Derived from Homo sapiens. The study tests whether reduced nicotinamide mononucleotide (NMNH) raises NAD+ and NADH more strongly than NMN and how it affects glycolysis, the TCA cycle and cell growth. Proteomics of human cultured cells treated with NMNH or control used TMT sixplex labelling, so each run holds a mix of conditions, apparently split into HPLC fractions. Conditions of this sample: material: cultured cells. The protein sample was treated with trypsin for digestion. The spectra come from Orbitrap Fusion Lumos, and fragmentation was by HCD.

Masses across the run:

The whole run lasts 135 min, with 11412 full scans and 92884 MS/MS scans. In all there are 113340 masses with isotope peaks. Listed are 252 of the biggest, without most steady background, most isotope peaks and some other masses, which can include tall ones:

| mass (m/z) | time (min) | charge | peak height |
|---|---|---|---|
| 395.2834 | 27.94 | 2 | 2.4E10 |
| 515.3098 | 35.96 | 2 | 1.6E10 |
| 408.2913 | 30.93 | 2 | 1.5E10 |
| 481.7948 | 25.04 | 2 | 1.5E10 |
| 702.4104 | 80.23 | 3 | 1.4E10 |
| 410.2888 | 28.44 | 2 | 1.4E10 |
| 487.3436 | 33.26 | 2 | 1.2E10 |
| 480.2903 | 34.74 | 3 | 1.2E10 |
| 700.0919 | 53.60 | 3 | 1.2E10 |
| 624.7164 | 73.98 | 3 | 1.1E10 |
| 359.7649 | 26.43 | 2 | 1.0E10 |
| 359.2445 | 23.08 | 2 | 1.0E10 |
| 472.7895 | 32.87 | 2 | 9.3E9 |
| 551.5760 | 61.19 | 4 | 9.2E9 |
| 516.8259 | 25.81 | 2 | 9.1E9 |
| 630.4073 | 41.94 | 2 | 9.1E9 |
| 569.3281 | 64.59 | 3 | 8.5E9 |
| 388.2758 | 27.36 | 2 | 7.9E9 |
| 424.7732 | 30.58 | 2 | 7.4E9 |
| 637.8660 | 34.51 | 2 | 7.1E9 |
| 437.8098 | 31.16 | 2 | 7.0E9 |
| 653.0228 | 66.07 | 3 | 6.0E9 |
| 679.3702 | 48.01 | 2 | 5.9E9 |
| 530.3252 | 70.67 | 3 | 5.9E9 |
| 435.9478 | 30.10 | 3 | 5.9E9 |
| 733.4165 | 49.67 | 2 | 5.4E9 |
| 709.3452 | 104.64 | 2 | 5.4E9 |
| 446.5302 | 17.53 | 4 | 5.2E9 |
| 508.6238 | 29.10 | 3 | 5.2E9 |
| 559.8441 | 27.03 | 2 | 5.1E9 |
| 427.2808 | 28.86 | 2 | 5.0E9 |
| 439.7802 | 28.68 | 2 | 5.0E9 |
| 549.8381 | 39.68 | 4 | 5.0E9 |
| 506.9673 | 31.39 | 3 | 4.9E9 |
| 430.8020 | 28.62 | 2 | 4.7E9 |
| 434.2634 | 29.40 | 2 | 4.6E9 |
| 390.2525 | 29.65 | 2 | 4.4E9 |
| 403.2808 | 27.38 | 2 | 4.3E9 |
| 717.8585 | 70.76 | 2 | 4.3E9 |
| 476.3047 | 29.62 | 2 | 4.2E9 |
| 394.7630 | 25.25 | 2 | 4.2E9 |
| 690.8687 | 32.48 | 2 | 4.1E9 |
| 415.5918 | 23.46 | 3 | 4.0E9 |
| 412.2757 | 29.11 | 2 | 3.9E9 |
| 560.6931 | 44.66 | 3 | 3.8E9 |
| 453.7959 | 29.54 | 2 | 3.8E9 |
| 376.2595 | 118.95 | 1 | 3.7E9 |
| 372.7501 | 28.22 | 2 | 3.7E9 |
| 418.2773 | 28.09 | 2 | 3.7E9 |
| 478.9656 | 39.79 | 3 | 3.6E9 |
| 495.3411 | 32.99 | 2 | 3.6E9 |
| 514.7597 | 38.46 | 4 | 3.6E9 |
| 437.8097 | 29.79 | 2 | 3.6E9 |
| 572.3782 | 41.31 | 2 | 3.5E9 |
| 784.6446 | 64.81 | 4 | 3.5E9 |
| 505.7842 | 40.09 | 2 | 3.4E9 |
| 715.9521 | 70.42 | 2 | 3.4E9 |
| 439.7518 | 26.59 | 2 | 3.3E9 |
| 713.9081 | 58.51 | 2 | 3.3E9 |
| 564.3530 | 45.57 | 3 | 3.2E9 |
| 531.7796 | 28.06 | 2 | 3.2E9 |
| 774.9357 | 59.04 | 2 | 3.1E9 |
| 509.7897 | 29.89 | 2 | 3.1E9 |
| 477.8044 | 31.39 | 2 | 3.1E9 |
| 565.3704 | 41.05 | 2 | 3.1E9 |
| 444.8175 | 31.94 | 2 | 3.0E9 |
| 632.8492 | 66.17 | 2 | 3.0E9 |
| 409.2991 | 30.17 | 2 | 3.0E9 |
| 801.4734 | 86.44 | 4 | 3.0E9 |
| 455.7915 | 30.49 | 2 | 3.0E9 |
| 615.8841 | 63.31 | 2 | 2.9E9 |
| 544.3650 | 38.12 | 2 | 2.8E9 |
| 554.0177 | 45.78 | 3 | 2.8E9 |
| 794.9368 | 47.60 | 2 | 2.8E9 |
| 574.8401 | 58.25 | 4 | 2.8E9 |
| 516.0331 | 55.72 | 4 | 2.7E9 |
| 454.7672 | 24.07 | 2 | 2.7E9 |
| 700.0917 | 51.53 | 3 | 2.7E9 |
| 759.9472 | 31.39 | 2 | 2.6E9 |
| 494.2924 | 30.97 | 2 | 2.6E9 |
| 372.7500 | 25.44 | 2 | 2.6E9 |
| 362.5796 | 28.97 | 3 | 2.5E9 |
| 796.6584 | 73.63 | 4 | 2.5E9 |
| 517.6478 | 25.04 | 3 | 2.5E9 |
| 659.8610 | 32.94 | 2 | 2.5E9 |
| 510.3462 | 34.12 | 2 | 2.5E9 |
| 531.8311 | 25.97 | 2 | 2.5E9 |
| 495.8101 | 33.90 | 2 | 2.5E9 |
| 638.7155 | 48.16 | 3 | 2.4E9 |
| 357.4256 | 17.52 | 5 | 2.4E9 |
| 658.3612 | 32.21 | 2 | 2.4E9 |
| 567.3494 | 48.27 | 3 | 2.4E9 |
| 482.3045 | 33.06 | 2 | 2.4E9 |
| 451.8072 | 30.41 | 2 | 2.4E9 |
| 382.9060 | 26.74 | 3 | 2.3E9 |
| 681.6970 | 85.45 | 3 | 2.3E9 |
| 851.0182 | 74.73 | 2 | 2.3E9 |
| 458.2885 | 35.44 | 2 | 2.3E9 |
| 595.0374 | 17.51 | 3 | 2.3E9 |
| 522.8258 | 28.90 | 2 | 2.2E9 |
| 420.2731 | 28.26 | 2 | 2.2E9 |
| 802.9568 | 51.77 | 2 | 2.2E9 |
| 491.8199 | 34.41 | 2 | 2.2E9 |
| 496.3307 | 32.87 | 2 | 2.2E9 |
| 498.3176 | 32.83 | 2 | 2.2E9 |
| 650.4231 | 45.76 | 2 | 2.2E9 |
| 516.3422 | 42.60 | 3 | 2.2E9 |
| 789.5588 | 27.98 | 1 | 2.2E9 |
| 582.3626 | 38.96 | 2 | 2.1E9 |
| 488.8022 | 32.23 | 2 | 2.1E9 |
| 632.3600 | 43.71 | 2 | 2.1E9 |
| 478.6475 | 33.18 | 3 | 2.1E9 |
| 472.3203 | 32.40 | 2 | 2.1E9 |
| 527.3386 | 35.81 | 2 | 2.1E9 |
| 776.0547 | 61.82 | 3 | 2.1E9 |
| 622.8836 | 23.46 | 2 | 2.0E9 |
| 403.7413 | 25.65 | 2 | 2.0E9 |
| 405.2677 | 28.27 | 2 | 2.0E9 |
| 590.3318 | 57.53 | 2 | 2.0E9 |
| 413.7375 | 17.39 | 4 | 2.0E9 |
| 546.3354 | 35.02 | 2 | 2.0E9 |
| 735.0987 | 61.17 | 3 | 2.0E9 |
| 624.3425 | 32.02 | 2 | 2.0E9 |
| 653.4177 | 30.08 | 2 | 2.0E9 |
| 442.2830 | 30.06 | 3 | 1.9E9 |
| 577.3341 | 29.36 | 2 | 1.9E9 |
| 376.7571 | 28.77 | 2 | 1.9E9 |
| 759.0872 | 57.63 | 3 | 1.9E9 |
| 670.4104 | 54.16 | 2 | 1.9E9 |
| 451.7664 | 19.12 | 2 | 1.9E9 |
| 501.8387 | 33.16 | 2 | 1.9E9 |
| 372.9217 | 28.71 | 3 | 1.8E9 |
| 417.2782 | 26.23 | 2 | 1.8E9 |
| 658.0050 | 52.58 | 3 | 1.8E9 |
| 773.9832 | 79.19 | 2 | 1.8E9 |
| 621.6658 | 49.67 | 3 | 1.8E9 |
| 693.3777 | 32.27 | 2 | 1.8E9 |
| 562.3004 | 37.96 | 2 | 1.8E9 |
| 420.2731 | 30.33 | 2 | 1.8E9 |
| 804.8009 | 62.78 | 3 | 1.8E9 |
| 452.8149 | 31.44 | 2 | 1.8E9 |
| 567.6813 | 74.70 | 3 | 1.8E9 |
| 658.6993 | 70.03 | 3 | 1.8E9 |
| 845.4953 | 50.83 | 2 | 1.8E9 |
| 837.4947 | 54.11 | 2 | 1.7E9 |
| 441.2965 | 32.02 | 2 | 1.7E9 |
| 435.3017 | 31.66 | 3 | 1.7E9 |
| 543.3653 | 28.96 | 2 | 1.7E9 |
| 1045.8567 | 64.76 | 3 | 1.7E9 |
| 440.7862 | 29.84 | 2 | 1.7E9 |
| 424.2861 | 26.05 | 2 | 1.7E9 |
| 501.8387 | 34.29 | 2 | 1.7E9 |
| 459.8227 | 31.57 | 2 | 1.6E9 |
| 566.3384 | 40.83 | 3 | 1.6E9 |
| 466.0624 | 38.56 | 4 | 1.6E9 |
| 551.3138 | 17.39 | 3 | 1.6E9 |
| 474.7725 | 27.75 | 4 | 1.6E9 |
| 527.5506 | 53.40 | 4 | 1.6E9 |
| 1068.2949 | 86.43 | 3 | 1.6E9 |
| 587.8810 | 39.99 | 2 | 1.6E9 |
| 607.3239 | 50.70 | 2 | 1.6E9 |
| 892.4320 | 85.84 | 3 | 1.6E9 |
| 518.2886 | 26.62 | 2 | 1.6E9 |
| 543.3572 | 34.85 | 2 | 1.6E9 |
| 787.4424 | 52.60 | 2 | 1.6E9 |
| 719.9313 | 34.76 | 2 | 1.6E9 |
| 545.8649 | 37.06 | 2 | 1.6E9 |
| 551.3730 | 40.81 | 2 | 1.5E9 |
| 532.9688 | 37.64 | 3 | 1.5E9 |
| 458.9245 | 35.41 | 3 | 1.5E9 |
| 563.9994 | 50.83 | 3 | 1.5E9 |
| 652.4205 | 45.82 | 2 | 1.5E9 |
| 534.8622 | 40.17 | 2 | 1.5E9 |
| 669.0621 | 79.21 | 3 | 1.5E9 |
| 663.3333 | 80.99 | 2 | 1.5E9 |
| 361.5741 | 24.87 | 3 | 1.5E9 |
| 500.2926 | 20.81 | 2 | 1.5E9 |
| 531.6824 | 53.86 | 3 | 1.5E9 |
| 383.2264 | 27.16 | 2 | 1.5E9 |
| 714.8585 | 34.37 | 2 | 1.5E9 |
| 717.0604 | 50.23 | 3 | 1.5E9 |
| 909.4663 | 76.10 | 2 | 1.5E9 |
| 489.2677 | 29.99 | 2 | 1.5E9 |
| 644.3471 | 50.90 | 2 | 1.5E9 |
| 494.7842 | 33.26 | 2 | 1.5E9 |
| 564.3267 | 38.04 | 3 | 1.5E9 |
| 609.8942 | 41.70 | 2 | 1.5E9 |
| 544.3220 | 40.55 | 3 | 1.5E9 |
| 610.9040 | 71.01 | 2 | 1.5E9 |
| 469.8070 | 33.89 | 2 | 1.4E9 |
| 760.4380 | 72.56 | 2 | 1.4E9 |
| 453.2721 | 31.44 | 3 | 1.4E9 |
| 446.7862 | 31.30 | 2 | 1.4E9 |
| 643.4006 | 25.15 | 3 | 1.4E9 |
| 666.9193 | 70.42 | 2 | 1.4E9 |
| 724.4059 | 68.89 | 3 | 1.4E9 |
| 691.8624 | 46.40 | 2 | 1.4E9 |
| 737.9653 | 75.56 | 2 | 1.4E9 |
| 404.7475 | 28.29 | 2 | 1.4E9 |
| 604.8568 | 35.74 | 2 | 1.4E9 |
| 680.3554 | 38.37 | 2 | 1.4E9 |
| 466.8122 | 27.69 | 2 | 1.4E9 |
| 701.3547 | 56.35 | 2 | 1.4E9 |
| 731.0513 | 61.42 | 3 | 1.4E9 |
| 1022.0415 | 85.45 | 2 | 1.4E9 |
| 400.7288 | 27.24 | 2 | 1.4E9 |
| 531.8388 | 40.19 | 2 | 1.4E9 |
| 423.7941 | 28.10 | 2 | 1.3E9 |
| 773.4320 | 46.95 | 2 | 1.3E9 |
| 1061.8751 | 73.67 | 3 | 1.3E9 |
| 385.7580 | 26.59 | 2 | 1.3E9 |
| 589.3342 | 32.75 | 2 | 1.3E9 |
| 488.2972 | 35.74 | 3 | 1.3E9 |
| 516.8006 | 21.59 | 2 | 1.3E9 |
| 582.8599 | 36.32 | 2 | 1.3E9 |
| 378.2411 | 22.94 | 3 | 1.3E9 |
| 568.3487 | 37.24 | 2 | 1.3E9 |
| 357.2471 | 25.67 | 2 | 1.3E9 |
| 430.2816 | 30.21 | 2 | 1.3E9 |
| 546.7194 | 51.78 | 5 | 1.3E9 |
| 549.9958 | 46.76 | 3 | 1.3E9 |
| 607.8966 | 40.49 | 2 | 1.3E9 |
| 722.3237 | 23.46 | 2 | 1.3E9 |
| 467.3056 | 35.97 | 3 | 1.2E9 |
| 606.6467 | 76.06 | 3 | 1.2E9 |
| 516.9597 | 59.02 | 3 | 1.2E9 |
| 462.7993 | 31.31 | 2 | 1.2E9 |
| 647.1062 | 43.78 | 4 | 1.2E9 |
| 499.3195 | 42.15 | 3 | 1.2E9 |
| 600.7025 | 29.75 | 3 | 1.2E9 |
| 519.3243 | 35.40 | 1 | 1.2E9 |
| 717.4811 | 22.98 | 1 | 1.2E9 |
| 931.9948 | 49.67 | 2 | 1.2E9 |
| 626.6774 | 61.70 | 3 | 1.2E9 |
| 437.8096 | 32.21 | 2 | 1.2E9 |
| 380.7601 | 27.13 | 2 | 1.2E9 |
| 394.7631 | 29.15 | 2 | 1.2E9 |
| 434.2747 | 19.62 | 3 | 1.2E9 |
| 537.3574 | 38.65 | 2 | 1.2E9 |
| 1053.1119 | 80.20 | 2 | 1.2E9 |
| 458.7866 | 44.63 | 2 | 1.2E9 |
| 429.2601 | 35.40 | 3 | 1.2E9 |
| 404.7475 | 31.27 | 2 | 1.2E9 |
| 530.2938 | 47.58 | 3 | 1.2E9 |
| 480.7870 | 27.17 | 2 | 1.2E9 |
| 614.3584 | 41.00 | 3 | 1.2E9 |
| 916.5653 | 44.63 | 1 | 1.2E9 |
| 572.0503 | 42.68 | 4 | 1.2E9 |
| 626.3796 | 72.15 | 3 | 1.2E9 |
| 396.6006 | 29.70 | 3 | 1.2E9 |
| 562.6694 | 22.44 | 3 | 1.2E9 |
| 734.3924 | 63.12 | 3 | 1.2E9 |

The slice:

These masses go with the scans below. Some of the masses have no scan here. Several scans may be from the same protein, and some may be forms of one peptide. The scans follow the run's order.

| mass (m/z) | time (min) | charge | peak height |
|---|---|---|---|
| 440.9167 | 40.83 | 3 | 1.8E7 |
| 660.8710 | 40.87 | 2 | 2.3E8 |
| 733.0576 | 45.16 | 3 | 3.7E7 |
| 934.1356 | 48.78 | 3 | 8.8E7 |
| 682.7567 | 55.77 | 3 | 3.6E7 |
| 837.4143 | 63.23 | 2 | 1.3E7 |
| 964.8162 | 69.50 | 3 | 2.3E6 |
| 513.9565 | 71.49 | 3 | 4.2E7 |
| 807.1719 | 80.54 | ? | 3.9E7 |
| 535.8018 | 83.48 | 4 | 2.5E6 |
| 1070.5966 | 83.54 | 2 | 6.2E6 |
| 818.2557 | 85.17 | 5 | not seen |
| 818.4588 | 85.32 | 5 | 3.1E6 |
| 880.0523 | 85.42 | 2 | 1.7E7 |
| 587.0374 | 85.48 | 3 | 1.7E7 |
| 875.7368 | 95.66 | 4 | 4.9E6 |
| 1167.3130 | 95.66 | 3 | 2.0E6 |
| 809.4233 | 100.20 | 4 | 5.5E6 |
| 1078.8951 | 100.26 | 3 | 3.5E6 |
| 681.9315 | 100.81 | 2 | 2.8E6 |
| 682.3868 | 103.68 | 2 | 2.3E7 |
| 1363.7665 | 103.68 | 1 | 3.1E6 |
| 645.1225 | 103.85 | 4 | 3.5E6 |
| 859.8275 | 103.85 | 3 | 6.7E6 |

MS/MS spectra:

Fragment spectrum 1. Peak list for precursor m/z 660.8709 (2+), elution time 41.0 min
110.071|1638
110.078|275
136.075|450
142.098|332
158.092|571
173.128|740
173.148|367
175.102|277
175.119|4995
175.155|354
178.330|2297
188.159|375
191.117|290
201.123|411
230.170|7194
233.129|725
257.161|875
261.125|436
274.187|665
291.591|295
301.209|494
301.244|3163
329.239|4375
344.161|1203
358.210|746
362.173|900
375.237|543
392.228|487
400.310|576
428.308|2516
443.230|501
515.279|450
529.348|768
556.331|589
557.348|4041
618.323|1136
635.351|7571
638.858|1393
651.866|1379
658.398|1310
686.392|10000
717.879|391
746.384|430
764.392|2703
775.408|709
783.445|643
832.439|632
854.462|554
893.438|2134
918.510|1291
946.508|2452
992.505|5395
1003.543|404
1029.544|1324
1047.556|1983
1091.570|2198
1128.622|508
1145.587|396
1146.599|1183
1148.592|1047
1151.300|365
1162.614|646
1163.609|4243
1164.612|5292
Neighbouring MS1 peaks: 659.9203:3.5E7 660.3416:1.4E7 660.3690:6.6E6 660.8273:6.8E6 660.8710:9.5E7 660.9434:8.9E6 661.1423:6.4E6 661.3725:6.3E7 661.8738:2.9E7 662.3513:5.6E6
Peak labels: {"b4": 686.392, "y5": 635.351, "intact tag": 230.170, "y8": 992.505, "y1": 175.119, "b1": 329.239, "b3": 557.348, "a1": 301.244, "y6": 764.392, "b2": 428.308, "b6": 946.508, "y7": 893.438, "b7": 1047.556, "prec-H2O^2+": 651.866, "b7-H2O": 1029.544, "a4": 658.398, "a6": 918.510, "internal PYT-H2O": 344.161, "y5-NH3": 618.323, "internal PYT": 362.173, "y2-NH3": 257.161, "y3-NH3": 358.210, "internal TV-CO": 173.128, "internal PY-CO": 233.129, "y2": 274.187, "b5": 783.445, "a2": 400.310, "y1-NH3": 158.092, "y3": 375.237, "b8-H2O": 1128.622, "imm. Y": 136.075, "internal PY": 261.125, "y6-H2O": 746.384, "internal TV": 201.123}
Peptide matches: {"[TMT6plex]-VVEEPYTVR": 0.99}

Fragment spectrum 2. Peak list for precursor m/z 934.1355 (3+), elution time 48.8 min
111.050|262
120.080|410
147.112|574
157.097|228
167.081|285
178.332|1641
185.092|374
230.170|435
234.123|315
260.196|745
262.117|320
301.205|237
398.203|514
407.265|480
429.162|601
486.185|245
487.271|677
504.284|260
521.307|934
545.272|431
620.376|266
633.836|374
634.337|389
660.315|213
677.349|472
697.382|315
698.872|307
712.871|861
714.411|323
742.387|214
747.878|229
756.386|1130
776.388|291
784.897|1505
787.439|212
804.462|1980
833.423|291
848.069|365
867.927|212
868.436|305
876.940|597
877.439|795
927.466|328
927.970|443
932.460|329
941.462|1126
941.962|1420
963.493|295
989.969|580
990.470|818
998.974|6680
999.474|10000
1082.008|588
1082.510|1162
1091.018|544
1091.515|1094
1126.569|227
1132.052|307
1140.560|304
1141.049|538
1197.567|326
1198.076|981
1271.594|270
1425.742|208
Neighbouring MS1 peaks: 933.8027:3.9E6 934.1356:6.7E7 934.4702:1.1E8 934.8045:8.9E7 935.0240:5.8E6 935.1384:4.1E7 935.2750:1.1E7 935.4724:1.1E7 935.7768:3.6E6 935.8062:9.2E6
Peak labels: -
Peptide matches: no reliable match

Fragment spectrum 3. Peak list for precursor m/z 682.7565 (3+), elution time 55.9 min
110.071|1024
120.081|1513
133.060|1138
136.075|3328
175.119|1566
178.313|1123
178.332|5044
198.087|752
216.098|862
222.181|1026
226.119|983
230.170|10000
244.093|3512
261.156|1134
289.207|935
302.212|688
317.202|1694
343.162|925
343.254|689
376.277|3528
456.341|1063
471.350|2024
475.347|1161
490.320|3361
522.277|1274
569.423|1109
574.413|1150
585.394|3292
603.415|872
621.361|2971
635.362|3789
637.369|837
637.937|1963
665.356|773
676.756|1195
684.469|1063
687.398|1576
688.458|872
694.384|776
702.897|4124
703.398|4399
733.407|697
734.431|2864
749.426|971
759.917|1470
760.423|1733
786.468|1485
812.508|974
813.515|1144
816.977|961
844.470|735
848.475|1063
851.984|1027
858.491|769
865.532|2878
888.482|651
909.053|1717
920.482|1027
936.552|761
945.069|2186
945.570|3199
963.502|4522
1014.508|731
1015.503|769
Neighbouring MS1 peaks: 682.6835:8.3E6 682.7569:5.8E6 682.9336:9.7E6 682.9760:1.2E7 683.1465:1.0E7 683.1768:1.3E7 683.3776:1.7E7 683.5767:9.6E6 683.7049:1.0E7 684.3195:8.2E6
Peak labels: {"intact tag": 230.170, "y1": 376.277, "y12^2+": 865.532, "y7^2+": 637.937, "b1": 317.202, "b9^2+": 687.398, "imm. F": 120.081, "b11^2+": 786.468, "prec-H2O^3+": 676.756, "y2": 475.347, "y3": 574.413, "a1": 289.207, "y8^2+": 688.458}
Peptide matches: {"[TMT6plex]-SPAGETPFK[TMT6plex]VVVK[TMT6plex]": 0.99}

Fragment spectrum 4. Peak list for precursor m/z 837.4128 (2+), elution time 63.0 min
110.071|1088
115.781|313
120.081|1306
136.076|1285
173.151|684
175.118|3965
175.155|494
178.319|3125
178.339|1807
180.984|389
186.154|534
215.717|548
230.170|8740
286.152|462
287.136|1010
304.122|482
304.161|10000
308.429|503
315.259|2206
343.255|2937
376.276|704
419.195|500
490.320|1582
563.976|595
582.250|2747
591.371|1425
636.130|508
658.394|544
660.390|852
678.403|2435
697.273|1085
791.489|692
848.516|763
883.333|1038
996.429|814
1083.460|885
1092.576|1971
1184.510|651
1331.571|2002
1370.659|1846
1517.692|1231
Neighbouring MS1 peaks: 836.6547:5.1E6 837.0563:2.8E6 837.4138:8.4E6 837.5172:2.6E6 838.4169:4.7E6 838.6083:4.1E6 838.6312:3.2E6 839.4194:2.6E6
Peak labels: {"y2": 304.161, "intact tag": 230.170, "y1": 175.118, "b1": 343.255, "y4": 582.250, "b4": 678.403, "a1": 315.259, "y11": 1331.571, "b8": 1092.576, "b10": 1370.659, "b2": 490.320, "b3": 591.371, "imm. F": 120.081, "imm. Y": 136.076, "y5": 697.273, "y7": 883.333, "y2-NH3": 287.136, "y9": 1083.460, "b4-H2O": 660.390, "y8": 996.429, "b6": 848.516, "b5": 791.489, "y10": 1184.510, "y3": 419.195, "y2-H2O": 286.152}
Peptide matches: {"[TMT6plex]-IFTSIGEDYDER": 0.99}

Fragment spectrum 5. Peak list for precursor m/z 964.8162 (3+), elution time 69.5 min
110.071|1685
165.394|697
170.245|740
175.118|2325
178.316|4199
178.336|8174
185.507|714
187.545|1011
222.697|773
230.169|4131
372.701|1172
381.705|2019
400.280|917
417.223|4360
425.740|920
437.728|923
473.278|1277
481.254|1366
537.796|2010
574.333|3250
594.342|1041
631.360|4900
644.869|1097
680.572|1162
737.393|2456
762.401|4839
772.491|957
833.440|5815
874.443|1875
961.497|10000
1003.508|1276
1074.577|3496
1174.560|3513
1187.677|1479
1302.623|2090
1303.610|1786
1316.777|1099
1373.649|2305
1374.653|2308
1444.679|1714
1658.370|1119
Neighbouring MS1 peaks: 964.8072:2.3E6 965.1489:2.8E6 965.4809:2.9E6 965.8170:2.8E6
Peak labels: {"b8": 961.497, "b7": 833.440, "b5": 631.360, "b6": 762.401, "intact tag": 230.169, "y11": 1174.560, "b9": 1074.577, "y6": 574.333, "y7": 737.393, "y1": 175.118, "y13 iso1": 1374.653, "y13": 1373.649, "y12": 1302.623, "y8": 874.443, "y14": 1444.679, "imm. H": 110.071, "b10": 1187.677, "y5": 473.278, "y9": 1003.508, "y8^2+": 437.728, "b2": 400.280}
Peptide matches: {"[TMT6plex]-AVGSSMAQLLTC[Carbamidomethyl]AAQGNEHYTGVAAR": 0.99}

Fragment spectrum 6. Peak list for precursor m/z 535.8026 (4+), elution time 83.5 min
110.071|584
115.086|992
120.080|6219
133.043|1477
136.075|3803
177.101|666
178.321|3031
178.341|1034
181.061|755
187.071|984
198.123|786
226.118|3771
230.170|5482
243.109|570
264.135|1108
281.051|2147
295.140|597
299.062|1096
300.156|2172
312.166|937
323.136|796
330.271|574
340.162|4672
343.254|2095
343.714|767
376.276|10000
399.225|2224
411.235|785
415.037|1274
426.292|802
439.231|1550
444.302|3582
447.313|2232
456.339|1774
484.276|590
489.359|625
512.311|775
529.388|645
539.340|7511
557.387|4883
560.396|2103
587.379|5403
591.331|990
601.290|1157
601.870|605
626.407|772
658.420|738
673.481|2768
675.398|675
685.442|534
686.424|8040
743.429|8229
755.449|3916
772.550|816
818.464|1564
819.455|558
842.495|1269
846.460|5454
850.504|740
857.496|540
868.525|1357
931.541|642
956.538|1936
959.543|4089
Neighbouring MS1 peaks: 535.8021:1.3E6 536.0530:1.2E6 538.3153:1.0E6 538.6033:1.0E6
Peak labels: {"y1": 376.276, "y4": 743.429, "b4": 686.424, "y2": 539.340, "imm. F": 120.080, "intact tag": 230.170, "b5": 846.460, "b3": 557.387, "internal PQN": 340.162, "b6": 959.543, "imm. Y": 136.075, "internal PQ": 226.118, "b2": 444.302, "b1": 343.254, "y6": 956.538, "a5": 818.464, "internal PQNV": 439.231, "imm. C(cam)": 133.043, "y5": 842.495, "y8^2+": 591.331, "b2-H2O": 426.292, "internal PQ-CO": 198.123, "a3": 529.388, "internal QN": 243.109}
Peptide matches: {"[TMT6plex]-ITLEC[Carbamidomethyl]LPQNVGFYK[TMT6plex]": 0.99}

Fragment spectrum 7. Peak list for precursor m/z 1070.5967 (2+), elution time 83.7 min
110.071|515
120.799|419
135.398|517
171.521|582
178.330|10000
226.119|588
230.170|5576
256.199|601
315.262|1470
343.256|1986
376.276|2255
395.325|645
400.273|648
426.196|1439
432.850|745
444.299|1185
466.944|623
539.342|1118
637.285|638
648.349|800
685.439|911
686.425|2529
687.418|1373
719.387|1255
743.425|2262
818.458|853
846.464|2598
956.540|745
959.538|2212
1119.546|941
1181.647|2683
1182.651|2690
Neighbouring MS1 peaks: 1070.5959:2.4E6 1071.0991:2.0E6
The same neutral mass as scan 6, in a different charge state and at about the same time. Shared peaks include that scan's b2, b4, b5, b6, y1, y2, y4 and y6.
Peak labels: {"intact tag": 230.170, "y8 iso1": 1182.651, "y8": 1181.647, "b5": 846.464, "b4": 686.425, "y4": 743.425, "y1": 376.276, "b6": 959.538, "b1": 343.256, "a1": 315.262, "b2": 444.299, "y2": 539.342, "a5": 818.458, "y6": 956.540, "internal PQ": 226.119}
Peptide matches: {"[TMT6plex]-ITLEC[Carbamidomethyl]LPQNVGFYK[TMT6plex]": 0.99}

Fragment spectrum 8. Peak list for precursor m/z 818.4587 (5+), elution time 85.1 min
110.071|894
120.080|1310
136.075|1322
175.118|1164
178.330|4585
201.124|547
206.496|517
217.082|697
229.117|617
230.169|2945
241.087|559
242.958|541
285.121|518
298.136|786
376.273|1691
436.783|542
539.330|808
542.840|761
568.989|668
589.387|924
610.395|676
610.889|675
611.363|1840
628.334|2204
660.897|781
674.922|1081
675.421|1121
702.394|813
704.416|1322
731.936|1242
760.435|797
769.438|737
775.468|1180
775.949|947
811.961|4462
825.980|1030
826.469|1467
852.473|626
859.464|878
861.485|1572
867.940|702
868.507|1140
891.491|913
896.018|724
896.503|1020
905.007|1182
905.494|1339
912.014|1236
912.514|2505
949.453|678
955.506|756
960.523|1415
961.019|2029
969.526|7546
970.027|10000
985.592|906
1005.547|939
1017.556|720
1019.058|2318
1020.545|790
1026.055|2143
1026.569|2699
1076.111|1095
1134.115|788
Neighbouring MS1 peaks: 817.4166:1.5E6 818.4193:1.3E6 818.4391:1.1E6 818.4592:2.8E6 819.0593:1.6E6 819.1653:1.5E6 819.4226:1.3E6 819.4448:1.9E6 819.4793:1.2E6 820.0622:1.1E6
Peak labels: {"b14^2+ iso1": 970.027, "b14^2+": 969.526, "y12^2+": 811.961, "intact tag": 230.169, "y14^2+ iso1": 912.514, "b15^2+": 1019.058, "y5": 628.334, "b14-NH3^2+": 961.019, "y8^2+": 611.363, "b12^2+": 861.485, "b14-H2O^2+": 960.523, "y10^2+": 704.416, "imm. F": 120.080, "b9^2+": 731.936, "y14^2+": 912.014, "b13^2+": 905.007, "b10^2+": 775.468, "y1": 175.118, "y13^2+": 868.507, "b8^2+ iso1": 675.421, "b8^2+": 674.922, "b11^2+": 825.980, "b13-NH3^2+": 896.503, "b3": 589.387, "y6": 985.592, "imm. H": 110.071, "y18^3+": 760.435, "y9^2+": 660.897, "y7^2+": 542.840, "b13-H2O^2+": 896.018, "y16-NH3^2+": 1017.556, "internal SE": 217.082, "b7^2+": 610.395, "internal EV": 229.117, "internal SL": 201.124}
Peptide matches: {"[TMT6plex]-FLVSVSK[TMT6plex]ENSTASEVLDSLSQSVHVK[TMT6plex]PENLR as its M+1 isotope": 0.98}

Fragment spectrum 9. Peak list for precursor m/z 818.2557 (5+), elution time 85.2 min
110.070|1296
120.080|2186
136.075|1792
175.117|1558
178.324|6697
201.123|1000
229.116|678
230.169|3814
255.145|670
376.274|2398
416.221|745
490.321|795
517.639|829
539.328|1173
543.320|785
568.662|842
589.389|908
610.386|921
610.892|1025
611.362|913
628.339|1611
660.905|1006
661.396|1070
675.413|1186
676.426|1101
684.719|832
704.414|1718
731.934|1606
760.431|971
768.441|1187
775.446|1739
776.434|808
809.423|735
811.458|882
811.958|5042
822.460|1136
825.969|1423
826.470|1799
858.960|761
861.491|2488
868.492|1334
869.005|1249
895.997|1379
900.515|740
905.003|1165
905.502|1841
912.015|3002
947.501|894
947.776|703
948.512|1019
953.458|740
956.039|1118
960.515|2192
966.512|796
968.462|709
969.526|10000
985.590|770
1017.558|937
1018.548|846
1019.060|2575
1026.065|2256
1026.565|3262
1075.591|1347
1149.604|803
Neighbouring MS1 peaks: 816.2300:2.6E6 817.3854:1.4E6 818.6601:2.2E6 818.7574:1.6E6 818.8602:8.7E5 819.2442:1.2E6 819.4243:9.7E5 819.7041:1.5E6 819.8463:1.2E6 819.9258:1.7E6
Peak labels: {"b14^2+": 969.526, "y12^2+": 811.958, "intact tag": 230.169, "y16^2+ iso1": 1026.565, "y14^2+": 912.015, "b15^2+": 1019.060, "b12^2+": 861.491, "y16^2+": 1026.065, "b14-H2O^2+": 960.515, "imm. F": 120.080, "b13^2+ iso1": 905.502, "b11^2+ iso1": 826.470, "b10^2+": 775.446, "y10^2+": 704.414, "y5": 628.339, "b9^2+": 731.934, "y1": 175.117, "b11^2+": 825.969, "b13-H2O^2+": 895.997, "b16^2+": 1075.591, "y13^2+": 868.492, "imm. H": 110.070, "y11^2+": 768.441, "b13^2+": 905.003, "b4": 676.426, "b7^2+ iso1": 610.892, "y9^2+": 660.905, "internal SL": 201.123, "y18^3+": 760.431, "y16-NH3^2+": 1017.558, "b7^2+": 610.386, "y8^2+": 611.362, "b3": 589.389, "b2": 490.321, "y6": 985.590, "internal EV": 229.116}
Peptide matches: {"[TMT6plex]-FLVSVSK[TMT6plex]ENSTASEVLDSLSQSVHVK[TMT6plex]PENLR": 0.99}

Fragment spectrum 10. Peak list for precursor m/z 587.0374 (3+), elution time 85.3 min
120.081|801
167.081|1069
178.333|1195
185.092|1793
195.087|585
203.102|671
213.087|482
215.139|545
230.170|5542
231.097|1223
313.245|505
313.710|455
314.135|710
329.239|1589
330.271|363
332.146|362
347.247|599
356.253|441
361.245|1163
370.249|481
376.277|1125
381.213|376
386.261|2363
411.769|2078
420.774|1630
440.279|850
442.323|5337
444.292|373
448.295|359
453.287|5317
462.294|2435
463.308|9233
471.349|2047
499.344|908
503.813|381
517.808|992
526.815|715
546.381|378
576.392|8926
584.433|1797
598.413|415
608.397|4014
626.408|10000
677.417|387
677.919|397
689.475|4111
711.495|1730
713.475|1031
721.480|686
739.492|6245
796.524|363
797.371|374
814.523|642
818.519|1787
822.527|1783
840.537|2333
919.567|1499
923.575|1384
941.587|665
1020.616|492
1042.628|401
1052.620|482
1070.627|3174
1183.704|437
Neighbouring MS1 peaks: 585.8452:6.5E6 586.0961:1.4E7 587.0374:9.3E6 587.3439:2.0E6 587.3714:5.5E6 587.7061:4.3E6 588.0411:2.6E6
Peak labels: {"b4": 626.408, "y2": 463.308, "y3": 576.392, "b5": 739.492, "intact tag": 230.170, "b2": 442.323, "y4": 689.475, "b4-H2O": 608.397, "b8": 1070.627, "b6": 840.537, "internal LK[TMT6plex]": 471.349, "internal ILK[TMT6plex]": 584.433, "internal PS": 185.092, "y5": 818.519, "b6-H2O": 822.527, "a5": 711.495, "b1": 329.239, "y6": 919.567, "b7-H2O": 923.575, "internal TE": 231.097, "internal PS-H2O": 167.081, "internal EILK[TMT6plex]": 713.475, "internal TTE-H2O": 314.135, "b5-H2O": 721.480, "internal TT": 203.102, "b7": 941.587, "internal IT": 215.139, "y7": 1020.616, "internal TE-H2O": 213.087, "b8-H2O": 1052.620, "b9": 1183.704, "a4": 598.413, "a8": 1042.628, "internal TTE": 332.146}
Peptide matches: {"[TMT6plex]-VLPSITTEILK[TMT6plex]S": 0.99}

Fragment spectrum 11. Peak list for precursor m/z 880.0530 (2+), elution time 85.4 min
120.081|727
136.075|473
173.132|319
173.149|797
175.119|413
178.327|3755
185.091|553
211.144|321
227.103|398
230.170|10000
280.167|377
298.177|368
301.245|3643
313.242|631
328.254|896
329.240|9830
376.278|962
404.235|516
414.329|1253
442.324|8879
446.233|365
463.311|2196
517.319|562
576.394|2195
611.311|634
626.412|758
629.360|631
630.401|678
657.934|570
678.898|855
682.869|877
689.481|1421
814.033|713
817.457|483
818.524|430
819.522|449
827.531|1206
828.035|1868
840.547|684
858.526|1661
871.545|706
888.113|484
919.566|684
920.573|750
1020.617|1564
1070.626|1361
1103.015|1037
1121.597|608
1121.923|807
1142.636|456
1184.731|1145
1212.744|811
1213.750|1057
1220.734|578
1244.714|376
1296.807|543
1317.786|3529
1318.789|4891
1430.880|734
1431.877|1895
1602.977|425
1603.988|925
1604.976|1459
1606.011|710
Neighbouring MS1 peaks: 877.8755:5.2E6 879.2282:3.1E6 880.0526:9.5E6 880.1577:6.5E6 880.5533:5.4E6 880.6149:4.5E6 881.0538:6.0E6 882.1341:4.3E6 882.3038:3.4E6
The same neutral mass as scan 10, at another charge and at about the same time. Recurring here: that scan's b6, b8, y2, y3, y4, y5, y6 and y7.
Peak labels: {"intact tag": 230.170, "b1": 329.240, "b2": 442.324, "y10 iso1": 1318.789, "a1": 301.245, "y10": 1317.786, "y2": 463.311, "y3": 576.394, "b11^2+ iso1": 828.035, "y7": 1020.617, "y4": 689.481, "b8": 1070.626, "a2": 414.329, "b11^2+": 827.531, "b4": 626.412, "y6 iso1": 920.573, "y11": 1430.880, "prec-NH3^2+": 871.545, "y6": 919.566, "b6": 840.547, "y9": 1220.734, "internal PS": 185.091, "b10": 1296.807, "y5 iso1": 819.522, "y5": 818.524, "internal LPS-H2O": 280.167, "internal LPS": 298.177, "internal LP": 211.144}
Peptide matches: {"[TMT6plex]-VLPSITTEILK[TMT6plex]S": 0.99}

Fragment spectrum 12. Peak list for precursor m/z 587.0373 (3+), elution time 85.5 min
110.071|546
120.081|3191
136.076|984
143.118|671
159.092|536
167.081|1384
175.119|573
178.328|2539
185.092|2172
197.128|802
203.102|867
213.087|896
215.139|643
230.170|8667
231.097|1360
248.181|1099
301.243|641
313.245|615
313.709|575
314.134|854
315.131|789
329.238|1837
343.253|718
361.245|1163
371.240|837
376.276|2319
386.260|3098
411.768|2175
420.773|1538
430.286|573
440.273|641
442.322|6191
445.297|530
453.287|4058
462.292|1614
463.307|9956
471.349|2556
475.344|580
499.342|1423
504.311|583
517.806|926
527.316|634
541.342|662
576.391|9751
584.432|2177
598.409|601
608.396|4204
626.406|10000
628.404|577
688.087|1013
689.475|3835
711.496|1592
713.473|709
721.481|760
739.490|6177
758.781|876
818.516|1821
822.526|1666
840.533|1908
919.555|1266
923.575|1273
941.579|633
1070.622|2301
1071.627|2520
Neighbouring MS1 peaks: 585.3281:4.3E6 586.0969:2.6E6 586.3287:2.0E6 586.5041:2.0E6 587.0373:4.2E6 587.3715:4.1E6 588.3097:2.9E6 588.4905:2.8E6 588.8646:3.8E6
The same precursor as scan 10 and at about the same time. The peaks in common include that scan's b6, b7, b8, y2, y3, y4, y5 and y6.
Peak labels: {"b4": 626.406, "y2": 463.307, "y3": 576.391, "intact tag": 230.170, "b2": 442.322, "b5": 739.490, "b4-H2O": 608.396, "y4": 689.475, "internal LK[TMT6plex]": 471.349, "b8 iso1": 1071.627, "b8": 1070.622, "internal ILK[TMT6plex]": 584.432, "internal PS": 185.092, "b6": 840.533, "b1": 329.238, "y5": 818.516, "b6-H2O": 822.526, "a5": 711.496, "internal PS-H2O": 167.081, "internal TE": 231.097, "b7-H2O": 923.575, "y6": 919.555, "internal TE-H2O": 213.087, "internal TT": 203.102, "internal IT-H2O": 197.128, "b5-H2O": 721.481, "internal EILK[TMT6plex]": 713.473, "internal IT": 215.139, "a1": 301.243, "b7": 941.579, "a4": 598.409, "y2-H2O": 445.297}
Peptide matches: {"[TMT6plex]-VLPSITTEILK[TMT6plex]S": 0.99}

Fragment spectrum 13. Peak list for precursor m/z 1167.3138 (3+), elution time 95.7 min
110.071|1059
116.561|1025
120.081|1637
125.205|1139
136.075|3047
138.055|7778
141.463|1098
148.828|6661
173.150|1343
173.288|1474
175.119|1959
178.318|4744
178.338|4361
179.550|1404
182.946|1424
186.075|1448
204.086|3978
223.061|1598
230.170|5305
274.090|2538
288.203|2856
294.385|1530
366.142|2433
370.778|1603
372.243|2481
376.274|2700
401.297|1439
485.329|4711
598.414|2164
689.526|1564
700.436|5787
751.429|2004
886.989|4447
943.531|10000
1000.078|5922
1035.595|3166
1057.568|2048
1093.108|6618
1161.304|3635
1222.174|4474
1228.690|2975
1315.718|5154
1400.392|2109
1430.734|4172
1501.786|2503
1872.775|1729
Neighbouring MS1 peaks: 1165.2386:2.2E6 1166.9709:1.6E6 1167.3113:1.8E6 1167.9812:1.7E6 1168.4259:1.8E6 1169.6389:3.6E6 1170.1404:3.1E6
Peak labels: {"y9": 943.531, "b18^2+": 1093.108, "b16^2+": 1000.078, "y6": 700.436, "intact tag": 230.170, "y13": 1315.718, "b3": 485.329, "y22^2+": 1222.174, "b14^2+": 886.989, "y14": 1430.734, "prec-H2O^3+": 1161.304, "b17^2+": 1035.595, "y12": 1228.690, "y2": 288.203, "y15": 1501.786, "b2": 372.243, "b4": 598.414, "b9": 1057.568, "b11^2+": 751.429, "y1": 175.119}
Peptide matches: {"[TMT6plex]-AAIISAEGDSK[TMT6plex]AAELIAN[Deamidated]SLATAGDGLIELR": 0.90}

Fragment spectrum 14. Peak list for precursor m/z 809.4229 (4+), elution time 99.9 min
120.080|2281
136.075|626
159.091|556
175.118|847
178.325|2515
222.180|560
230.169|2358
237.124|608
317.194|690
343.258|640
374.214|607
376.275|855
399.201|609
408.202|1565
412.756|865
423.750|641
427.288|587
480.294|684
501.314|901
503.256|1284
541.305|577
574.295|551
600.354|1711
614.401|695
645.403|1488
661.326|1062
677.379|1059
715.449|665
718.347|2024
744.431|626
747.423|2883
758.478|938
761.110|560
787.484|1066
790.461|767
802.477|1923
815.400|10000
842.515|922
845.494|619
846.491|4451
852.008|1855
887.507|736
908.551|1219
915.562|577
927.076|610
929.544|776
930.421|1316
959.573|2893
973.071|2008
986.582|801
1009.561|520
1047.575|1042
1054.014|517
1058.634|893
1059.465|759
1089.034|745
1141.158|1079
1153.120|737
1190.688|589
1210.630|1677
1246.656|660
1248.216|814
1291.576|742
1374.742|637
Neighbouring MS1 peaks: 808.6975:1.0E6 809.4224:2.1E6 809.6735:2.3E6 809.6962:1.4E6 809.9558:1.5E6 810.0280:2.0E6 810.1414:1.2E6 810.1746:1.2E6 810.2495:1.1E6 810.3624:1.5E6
Peak labels: {"y9": 815.400, "b5": 846.491, "b6": 959.573, "b4": 747.423, "intact tag": 230.169, "imm. F": 120.080, "y8": 718.347, "b13^2+": 973.071, "b11^2+": 852.008, "b3": 600.354, "b17^2+": 1210.630, "y9^2+": 408.202, "y10": 930.421, "y5": 503.256, "b12^2+": 908.551, "b10^2+": 787.484, "y7": 661.326, "b7": 1058.634, "y1": 175.118, "y11": 1059.465, "b16^2+": 1153.120, "y3": 317.194, "b1": 343.258, "y9-H2O^2+": 399.201, "y6": 574.295}
Peptide matches: {"[TMT6plex]-LQEFVLVASK[TMT6plex]ELEC[Carbamidomethyl]AEDPGSAGEAAR": 0.99}

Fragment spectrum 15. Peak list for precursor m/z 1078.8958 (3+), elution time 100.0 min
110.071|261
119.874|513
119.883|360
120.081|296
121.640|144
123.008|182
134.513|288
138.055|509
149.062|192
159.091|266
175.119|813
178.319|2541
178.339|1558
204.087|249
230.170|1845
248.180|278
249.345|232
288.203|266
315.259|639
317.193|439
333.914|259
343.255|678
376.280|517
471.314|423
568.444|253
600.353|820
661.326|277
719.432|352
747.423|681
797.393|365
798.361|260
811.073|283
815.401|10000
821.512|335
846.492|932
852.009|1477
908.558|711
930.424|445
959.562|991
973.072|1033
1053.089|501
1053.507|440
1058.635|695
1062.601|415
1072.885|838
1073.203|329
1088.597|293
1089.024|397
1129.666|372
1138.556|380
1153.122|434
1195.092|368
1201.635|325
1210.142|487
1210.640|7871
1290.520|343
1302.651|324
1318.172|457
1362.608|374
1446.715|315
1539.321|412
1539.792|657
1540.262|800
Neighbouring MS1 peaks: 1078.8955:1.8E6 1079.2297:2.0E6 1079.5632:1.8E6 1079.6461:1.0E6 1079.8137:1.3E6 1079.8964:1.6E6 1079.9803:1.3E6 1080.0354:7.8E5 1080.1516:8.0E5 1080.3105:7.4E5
Same neutral mass as scan 14, in a different charge state and at about the same time. The peaks in common include that scan's b13^2+, b16^2+, b17^2+, y1, y3, y7, y9 and y10.
Peak labels: {"y9": 815.401, "b17^2+": 1210.640, "intact tag": 230.170, "b11^2+": 852.009, "b13^2+": 973.072, "b6": 959.562, "b5": 846.492, "prec-H2O^3+": 1072.885, "b3": 600.353, "y1": 175.119, "b12^2+": 908.558, "b7": 1058.635, "b4": 747.423, "b1": 343.255, "a1": 315.259, "b14^2+": 1053.089, "y23^2+": 1318.172, "y10": 930.424, "y18^2+": 1053.507, "y3": 317.193, "b16^2+": 1153.122, "b2": 471.314, "y19^2+": 1089.024, "y20^2+": 1138.556, "b8": 1129.666, "y21^2+": 1195.092, "y9-H2O": 797.393, "a4": 719.432, "y13": 1290.520, "prec-NH3^3+": 1073.203, "b17-H2O^2+": 1201.635, "y25^2+": 1446.715, "imm. F": 120.081, "b15^2+": 1088.597, "y7": 661.326, "y9-NH3": 798.361}
Peptide matches: {"[TMT6plex]-LQEFVLVASK[TMT6plex]ELEC[Carbamidomethyl]AEDPGSAGEAAR": 0.99}

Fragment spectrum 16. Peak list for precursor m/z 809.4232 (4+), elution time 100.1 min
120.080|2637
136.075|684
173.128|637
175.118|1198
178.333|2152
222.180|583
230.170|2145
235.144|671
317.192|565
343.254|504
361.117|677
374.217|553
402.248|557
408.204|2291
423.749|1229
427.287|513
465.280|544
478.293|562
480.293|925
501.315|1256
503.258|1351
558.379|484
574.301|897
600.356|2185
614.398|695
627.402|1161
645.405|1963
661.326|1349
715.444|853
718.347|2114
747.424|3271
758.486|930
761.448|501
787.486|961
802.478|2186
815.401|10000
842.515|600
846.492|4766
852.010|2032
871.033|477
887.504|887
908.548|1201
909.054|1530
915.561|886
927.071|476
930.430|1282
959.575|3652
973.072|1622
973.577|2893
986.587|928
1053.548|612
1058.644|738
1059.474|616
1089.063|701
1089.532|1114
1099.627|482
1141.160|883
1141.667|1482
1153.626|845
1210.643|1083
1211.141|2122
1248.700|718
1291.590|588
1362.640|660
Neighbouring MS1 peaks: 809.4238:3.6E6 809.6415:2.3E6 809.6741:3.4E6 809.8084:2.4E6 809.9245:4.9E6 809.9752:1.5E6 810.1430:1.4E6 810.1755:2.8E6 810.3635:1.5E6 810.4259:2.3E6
The same precursor as scan 14 and at about the same time. Shared peaks include scan 14's y3, y5, y7, y8, y9, y9^2+, y10 and y11.
Peak labels: {"y9": 815.401, "b5": 846.492, "b6": 959.575, "b4": 747.424, "b13^2+ iso1": 973.577, "imm. F": 120.080, "y9^2+": 408.204, "b3": 600.356, "intact tag": 230.170, "b17^2+ iso1": 1211.141, "y8": 718.347, "b11^2+": 852.010, "b13^2+": 973.072, "b12^2+ iso1": 909.054, "y5": 503.258, "y7": 661.326, "y10": 930.430, "b12^2+": 908.548, "y1": 175.118, "b17^2+": 1210.643, "b10^2+": 787.486, "b7": 1058.644, "internal EC[Carbamidomethyl]A": 361.117, "y11": 1059.474, "y3": 317.192, "b1": 343.254}
Peptide matches: {"[TMT6plex]-LQEFVLVASK[TMT6plex]ELEC[Carbamidomethyl]AEDPGSAGEAAR": 0.99}

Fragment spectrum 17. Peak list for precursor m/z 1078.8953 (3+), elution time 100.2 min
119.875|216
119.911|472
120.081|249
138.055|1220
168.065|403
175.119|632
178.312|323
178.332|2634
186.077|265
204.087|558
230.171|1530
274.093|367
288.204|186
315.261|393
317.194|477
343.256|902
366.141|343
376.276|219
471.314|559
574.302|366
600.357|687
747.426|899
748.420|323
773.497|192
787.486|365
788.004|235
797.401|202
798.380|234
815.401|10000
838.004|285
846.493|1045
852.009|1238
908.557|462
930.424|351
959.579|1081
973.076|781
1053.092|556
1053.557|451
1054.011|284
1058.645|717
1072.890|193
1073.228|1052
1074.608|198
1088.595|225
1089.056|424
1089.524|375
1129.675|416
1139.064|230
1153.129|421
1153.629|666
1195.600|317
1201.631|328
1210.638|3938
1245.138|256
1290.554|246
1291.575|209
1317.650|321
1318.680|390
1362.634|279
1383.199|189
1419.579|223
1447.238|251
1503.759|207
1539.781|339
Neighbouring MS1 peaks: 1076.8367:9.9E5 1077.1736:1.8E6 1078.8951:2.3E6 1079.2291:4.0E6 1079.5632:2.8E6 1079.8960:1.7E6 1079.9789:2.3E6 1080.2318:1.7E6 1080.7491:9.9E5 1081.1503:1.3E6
Same neutral mass as scan 16, in a different charge state and at about the same time. Shared peaks include that scan's b11^2+, b12^2+, b13^2+, b17^2+, y1, y3, y9 and y10.
Peak labels: {"y9": 815.401, "b17^2+": 1210.638, "intact tag": 230.171, "b11^2+": 852.009, "b6": 959.579, "prec-NH3^3+": 1073.228, "b5": 846.493, "b1": 343.256, "b4": 747.426, "b13^2+": 973.076, "b7": 1058.645, "b3": 600.357, "b16^2+ iso1": 1153.629, "y1": 175.119, "b2": 471.314, "b14^2+": 1053.092, "y3": 317.194, "b12^2+": 908.557, "b16^2+": 1153.129, "b8": 1129.675, "a1": 315.261, "y6": 574.302, "b10^2+": 787.486, "y10": 930.424, "b17-H2O^2+": 1201.631, "imm. F": 120.081, "y13": 1290.554, "y9-NH3": 798.380, "b15^2+": 1088.595, "y14": 1419.579, "y9-H2O": 797.401, "prec-H2O^3+": 1072.890}
Peptide matches: {"[TMT6plex]-LQEFVLVASK[TMT6plex]ELEC[Carbamidomethyl]AEDPGSAGEAAR": 0.99}

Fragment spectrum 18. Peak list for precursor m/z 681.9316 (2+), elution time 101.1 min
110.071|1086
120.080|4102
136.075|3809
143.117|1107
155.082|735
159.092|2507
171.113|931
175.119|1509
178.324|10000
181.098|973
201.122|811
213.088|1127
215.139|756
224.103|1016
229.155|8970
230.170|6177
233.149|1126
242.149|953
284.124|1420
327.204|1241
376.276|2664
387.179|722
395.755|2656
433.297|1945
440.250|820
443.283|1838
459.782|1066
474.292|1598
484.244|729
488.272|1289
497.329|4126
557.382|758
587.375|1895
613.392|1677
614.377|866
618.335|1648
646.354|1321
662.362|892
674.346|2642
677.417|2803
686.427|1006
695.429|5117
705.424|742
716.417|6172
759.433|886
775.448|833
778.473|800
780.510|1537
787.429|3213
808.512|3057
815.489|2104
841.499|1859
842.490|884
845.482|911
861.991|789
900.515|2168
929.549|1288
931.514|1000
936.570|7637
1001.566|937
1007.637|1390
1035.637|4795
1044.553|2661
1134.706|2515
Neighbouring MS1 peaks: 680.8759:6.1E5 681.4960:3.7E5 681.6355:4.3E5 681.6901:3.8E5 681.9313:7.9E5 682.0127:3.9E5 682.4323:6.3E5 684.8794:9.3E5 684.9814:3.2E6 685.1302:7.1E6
Peak labels: {"y2": 229.155, "b7": 936.570, "intact tag": 230.170, "b5": 695.429, "b8": 1035.637, "b3": 497.329, "b6": 808.512, "b5-H2O": 677.417, "b9": 1134.706, "a8": 1007.637, "internal QVV": 327.204, "internal PTLQ": 440.250}
Peptide matches: {"[TMT6plex]-GPLPTLQVVPL": 0.99}

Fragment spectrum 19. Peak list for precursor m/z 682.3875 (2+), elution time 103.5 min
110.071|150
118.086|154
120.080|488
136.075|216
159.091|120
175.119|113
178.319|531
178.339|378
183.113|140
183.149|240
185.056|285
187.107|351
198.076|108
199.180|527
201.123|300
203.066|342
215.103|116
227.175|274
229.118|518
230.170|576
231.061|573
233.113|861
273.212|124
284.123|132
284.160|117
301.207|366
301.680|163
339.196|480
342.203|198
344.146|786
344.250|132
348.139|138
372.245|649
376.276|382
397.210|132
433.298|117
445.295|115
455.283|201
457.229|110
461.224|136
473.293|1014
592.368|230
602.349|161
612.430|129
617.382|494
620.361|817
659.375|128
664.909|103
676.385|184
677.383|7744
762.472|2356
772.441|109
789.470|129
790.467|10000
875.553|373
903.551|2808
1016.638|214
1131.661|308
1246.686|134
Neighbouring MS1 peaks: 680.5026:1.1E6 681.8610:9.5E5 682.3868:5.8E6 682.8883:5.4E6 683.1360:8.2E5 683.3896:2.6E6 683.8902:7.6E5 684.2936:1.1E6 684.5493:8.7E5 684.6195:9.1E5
Peak labels: {"b6": 790.467, "b5": 677.383, "b7": 903.551, "a6": 762.472, "b3": 473.293, "y2": 233.113, "b4": 620.361, "internal LDD": 344.146, "b2": 372.245, "intact tag": 230.170, "internal DD": 231.061, "internal LI-CO": 199.180, "internal LD": 229.118, "imm. F": 120.080, "a7": 875.553, "b1": 301.207, "internal DD-CO": 203.066, "b9": 1131.661, "internal LD-CO": 201.123, "internal LI": 227.175, "a4": 592.368, "b8": 1016.638, "b3-H2O": 455.283, "internal ILD": 342.203, "b4-H2O": 602.349, "y1": 118.086, "y3": 348.139, "y4": 461.224, "b10": 1246.686, "a2": 344.250, "b5-H2O": 659.375, "a1": 273.212, "y2-H2O": 215.103, "a3": 445.295, "internal ILDD": 457.229}
Peptide matches: {"[TMT6plex]-AATFGLILDDV": 0.99}

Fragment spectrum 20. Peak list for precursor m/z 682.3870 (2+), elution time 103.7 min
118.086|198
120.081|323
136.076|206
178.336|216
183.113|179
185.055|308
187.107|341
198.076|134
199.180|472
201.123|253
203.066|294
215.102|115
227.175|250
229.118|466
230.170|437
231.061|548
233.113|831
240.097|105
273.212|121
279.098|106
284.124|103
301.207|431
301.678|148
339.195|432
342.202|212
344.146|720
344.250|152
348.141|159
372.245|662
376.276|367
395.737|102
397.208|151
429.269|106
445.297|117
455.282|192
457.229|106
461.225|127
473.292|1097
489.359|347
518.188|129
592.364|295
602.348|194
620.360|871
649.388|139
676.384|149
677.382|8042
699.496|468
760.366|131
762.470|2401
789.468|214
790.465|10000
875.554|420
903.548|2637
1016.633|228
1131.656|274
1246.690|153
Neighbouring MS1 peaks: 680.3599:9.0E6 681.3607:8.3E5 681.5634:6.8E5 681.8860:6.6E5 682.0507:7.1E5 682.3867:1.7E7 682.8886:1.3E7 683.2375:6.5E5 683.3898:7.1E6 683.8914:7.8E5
The same precursor as scan 19 and at about the same time. The peaks in common include that scan's b7, b8, b9, b10, y1, y2, y3 and y4.
Peak labels: {"b6": 790.465, "b5": 677.382, "b7": 903.548, "a6": 762.470, "b3": 473.292, "b4": 620.360, "y2": 233.113, "internal LDD": 344.146, "b2": 372.245, "internal DD": 231.061, "internal LI-CO": 199.180, "internal LD": 229.118, "intact tag": 230.170, "b1": 301.207, "a7": 875.554, "imm. F": 120.081, "a4": 592.364, "internal DD-CO": 203.066, "b9": 1131.656, "internal LD-CO": 201.123, "internal LI": 227.175, "b8": 1016.633, "internal ILD": 342.202, "y1": 118.086, "b4-H2O": 602.348, "b3-H2O": 455.282, "y3": 348.141, "b10": 1246.690, "a2": 344.250, "a5": 649.388, "y4": 461.225, "a1": 273.212, "a3": 445.297, "y2-H2O": 215.102, "internal ILDD": 457.229}
Peptide matches: {"[TMT6plex]-AATFGLILDDV": 0.99}

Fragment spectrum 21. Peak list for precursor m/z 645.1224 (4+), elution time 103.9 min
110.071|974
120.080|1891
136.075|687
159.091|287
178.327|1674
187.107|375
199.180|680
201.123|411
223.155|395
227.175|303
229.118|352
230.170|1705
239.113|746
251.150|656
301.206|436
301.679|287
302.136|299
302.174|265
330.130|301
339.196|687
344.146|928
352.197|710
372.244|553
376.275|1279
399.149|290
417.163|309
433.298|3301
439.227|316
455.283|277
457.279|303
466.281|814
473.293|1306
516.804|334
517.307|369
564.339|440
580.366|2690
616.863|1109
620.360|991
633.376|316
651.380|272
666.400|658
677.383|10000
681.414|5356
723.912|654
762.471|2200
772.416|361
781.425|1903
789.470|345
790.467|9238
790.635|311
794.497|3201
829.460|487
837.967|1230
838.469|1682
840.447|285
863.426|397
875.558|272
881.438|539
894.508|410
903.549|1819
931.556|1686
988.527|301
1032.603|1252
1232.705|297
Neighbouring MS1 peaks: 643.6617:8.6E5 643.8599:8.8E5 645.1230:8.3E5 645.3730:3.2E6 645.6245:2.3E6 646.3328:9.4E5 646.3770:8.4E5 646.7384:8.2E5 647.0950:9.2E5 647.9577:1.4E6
Against scan 19, the neutral mass is about 1213.70 Da heavier. Recurring here: that scan's b1, b2, b3, b4, b5, b6 and b7.
Peak labels: {"b5": 677.383, "b6": 790.467, "y4": 681.414, "y2": 433.298, "y5": 794.497, "y3": 580.366, "a6": 762.471, "y12^2+": 781.425, "imm. F": 120.080, "b7": 903.549, "intact tag": 230.170, "y6": 931.556, "y13^2+ iso1": 838.469, "b3": 473.293, "y1": 376.275, "y7": 1032.603, "y13^2+": 837.967, "y9^2+": 616.863, "b4": 620.360, "imm. H": 110.071, "internal LDD": 344.146, "y6^2+": 466.281, "internal TH": 239.113, "internal LTH": 352.197, "internal LI-CO": 199.180, "y10^2+": 666.400, "internal HL": 251.150, "y11^2+": 723.912, "b2": 372.244, "y13-NH3^2+": 829.460, "y8-H2O^2+": 564.339, "b1": 301.206, "internal SL": 201.123, "y14^2+": 894.508, "internal HL-CO": 223.155, "internal VS": 187.107, "y7^2+ iso1": 517.307, "y12-H2O^2+": 772.416, "internal LD": 229.118, "y7^2+": 516.804, "internal SLTH": 439.227, "internal DDVS": 417.163, "y6-H2O^2+": 457.279, "internal LI": 227.175, "internal DDV": 330.130, "internal DVS": 302.136, "b3-H2O": 455.283, "a7": 875.558}
Peptide matches: {"[TMT6plex]-AATFGLILDDVSLTHLTFGK[TMT6plex]": 0.99}

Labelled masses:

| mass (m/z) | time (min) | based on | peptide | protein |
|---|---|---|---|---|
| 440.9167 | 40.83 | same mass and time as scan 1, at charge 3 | [TMT6plex]-VVEEPYTVR | CLUH |
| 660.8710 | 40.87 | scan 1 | [TMT6plex]-VVEEPYTVR | CLUH |
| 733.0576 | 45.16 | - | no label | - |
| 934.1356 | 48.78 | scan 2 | no label | - |
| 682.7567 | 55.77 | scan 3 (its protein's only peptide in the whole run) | [TMT6plex]-SPAGETPFK[TMT6plex]VVVK[TMT6plex] | POGLUT3 (rests on one peptide) |
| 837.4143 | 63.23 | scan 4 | [TMT6plex]-IFTSIGEDYDER | PHB1 |
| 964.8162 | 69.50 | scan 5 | [TMT6plex]-AVGSSMAQLLTC[Carbamidomethyl]AAQGNEHYTGVAAR | TLN2 |
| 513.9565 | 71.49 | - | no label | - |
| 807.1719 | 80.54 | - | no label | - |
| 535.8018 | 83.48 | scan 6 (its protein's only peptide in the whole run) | [TMT6plex]-ITLEC[Carbamidomethyl]LPQNVGFYK[TMT6plex] | GNPNAT1 (rests on one peptide) |
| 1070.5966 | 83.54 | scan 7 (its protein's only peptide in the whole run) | [TMT6plex]-ITLEC[Carbamidomethyl]LPQNVGFYK[TMT6plex] | GNPNAT1 (rests on one peptide) |
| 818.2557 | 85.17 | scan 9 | [TMT6plex]-FLVSVSK[TMT6plex]ENSTASEVLDSLSQSVHVK[TMT6plex]PENLR | USP19 |
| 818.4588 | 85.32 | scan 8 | [TMT6plex]-FLVSVSK[TMT6plex]ENSTASEVLDSLSQSVHVK[TMT6plex]PENLR as its M+1 isotope | USP19 |
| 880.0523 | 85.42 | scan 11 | [TMT6plex]-VLPSITTEILK[TMT6plex]S | PHB1 |
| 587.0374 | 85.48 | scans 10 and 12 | [TMT6plex]-VLPSITTEILK[TMT6plex]S | PHB1 |
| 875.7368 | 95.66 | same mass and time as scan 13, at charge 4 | [TMT6plex]-AAIISAEGDSK[TMT6plex]AAELIAN[Deamidated]SLATAGDGLIELR | PHB1 |
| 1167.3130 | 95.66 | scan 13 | [TMT6plex]-AAIISAEGDSK[TMT6plex]AAELIAN[Deamidated]SLATAGDGLIELR | PHB1 |
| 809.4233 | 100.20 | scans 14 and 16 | [TMT6plex]-LQEFVLVASK[TMT6plex]ELEC[Carbamidomethyl]AEDPGSAGEAAR | USP19 |
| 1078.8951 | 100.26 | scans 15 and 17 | [TMT6plex]-LQEFVLVASK[TMT6plex]ELEC[Carbamidomethyl]AEDPGSAGEAAR | USP19 |
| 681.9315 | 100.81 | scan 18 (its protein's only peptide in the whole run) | [TMT6plex]-GPLPTLQVVPL | TRAF3IP2 (rests on one peptide) |
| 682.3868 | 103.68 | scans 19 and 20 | [TMT6plex]-AATFGLILDDV | PHB1 |
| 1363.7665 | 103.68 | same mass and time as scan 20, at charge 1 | [TMT6plex]-AATFGLILDDV | PHB1 |
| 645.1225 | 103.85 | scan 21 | [TMT6plex]-AATFGLILDDVSLTHLTFGK[TMT6plex] | PHB1 |
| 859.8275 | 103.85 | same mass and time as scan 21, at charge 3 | [TMT6plex]-AATFGLILDDVSLTHLTFGK[TMT6plex] | PHB1 |

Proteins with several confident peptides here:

- Scans 4, 10, 11, 12, 13, 19, 20 and 21: 5 peptides of Prohibitin 1 (PHB1, P35232). These scans cover residues 106-129, 158-177 and 209-239 of its 272 residues.
- Scans 8, 9, 14, 15, 16 and 17: 2 peptides of Ubiquitin carboxyl-terminal hydrolase 19 (USP19, O94966). These scans cover residues 699-729 and 1029-1054 of its 1318 residues.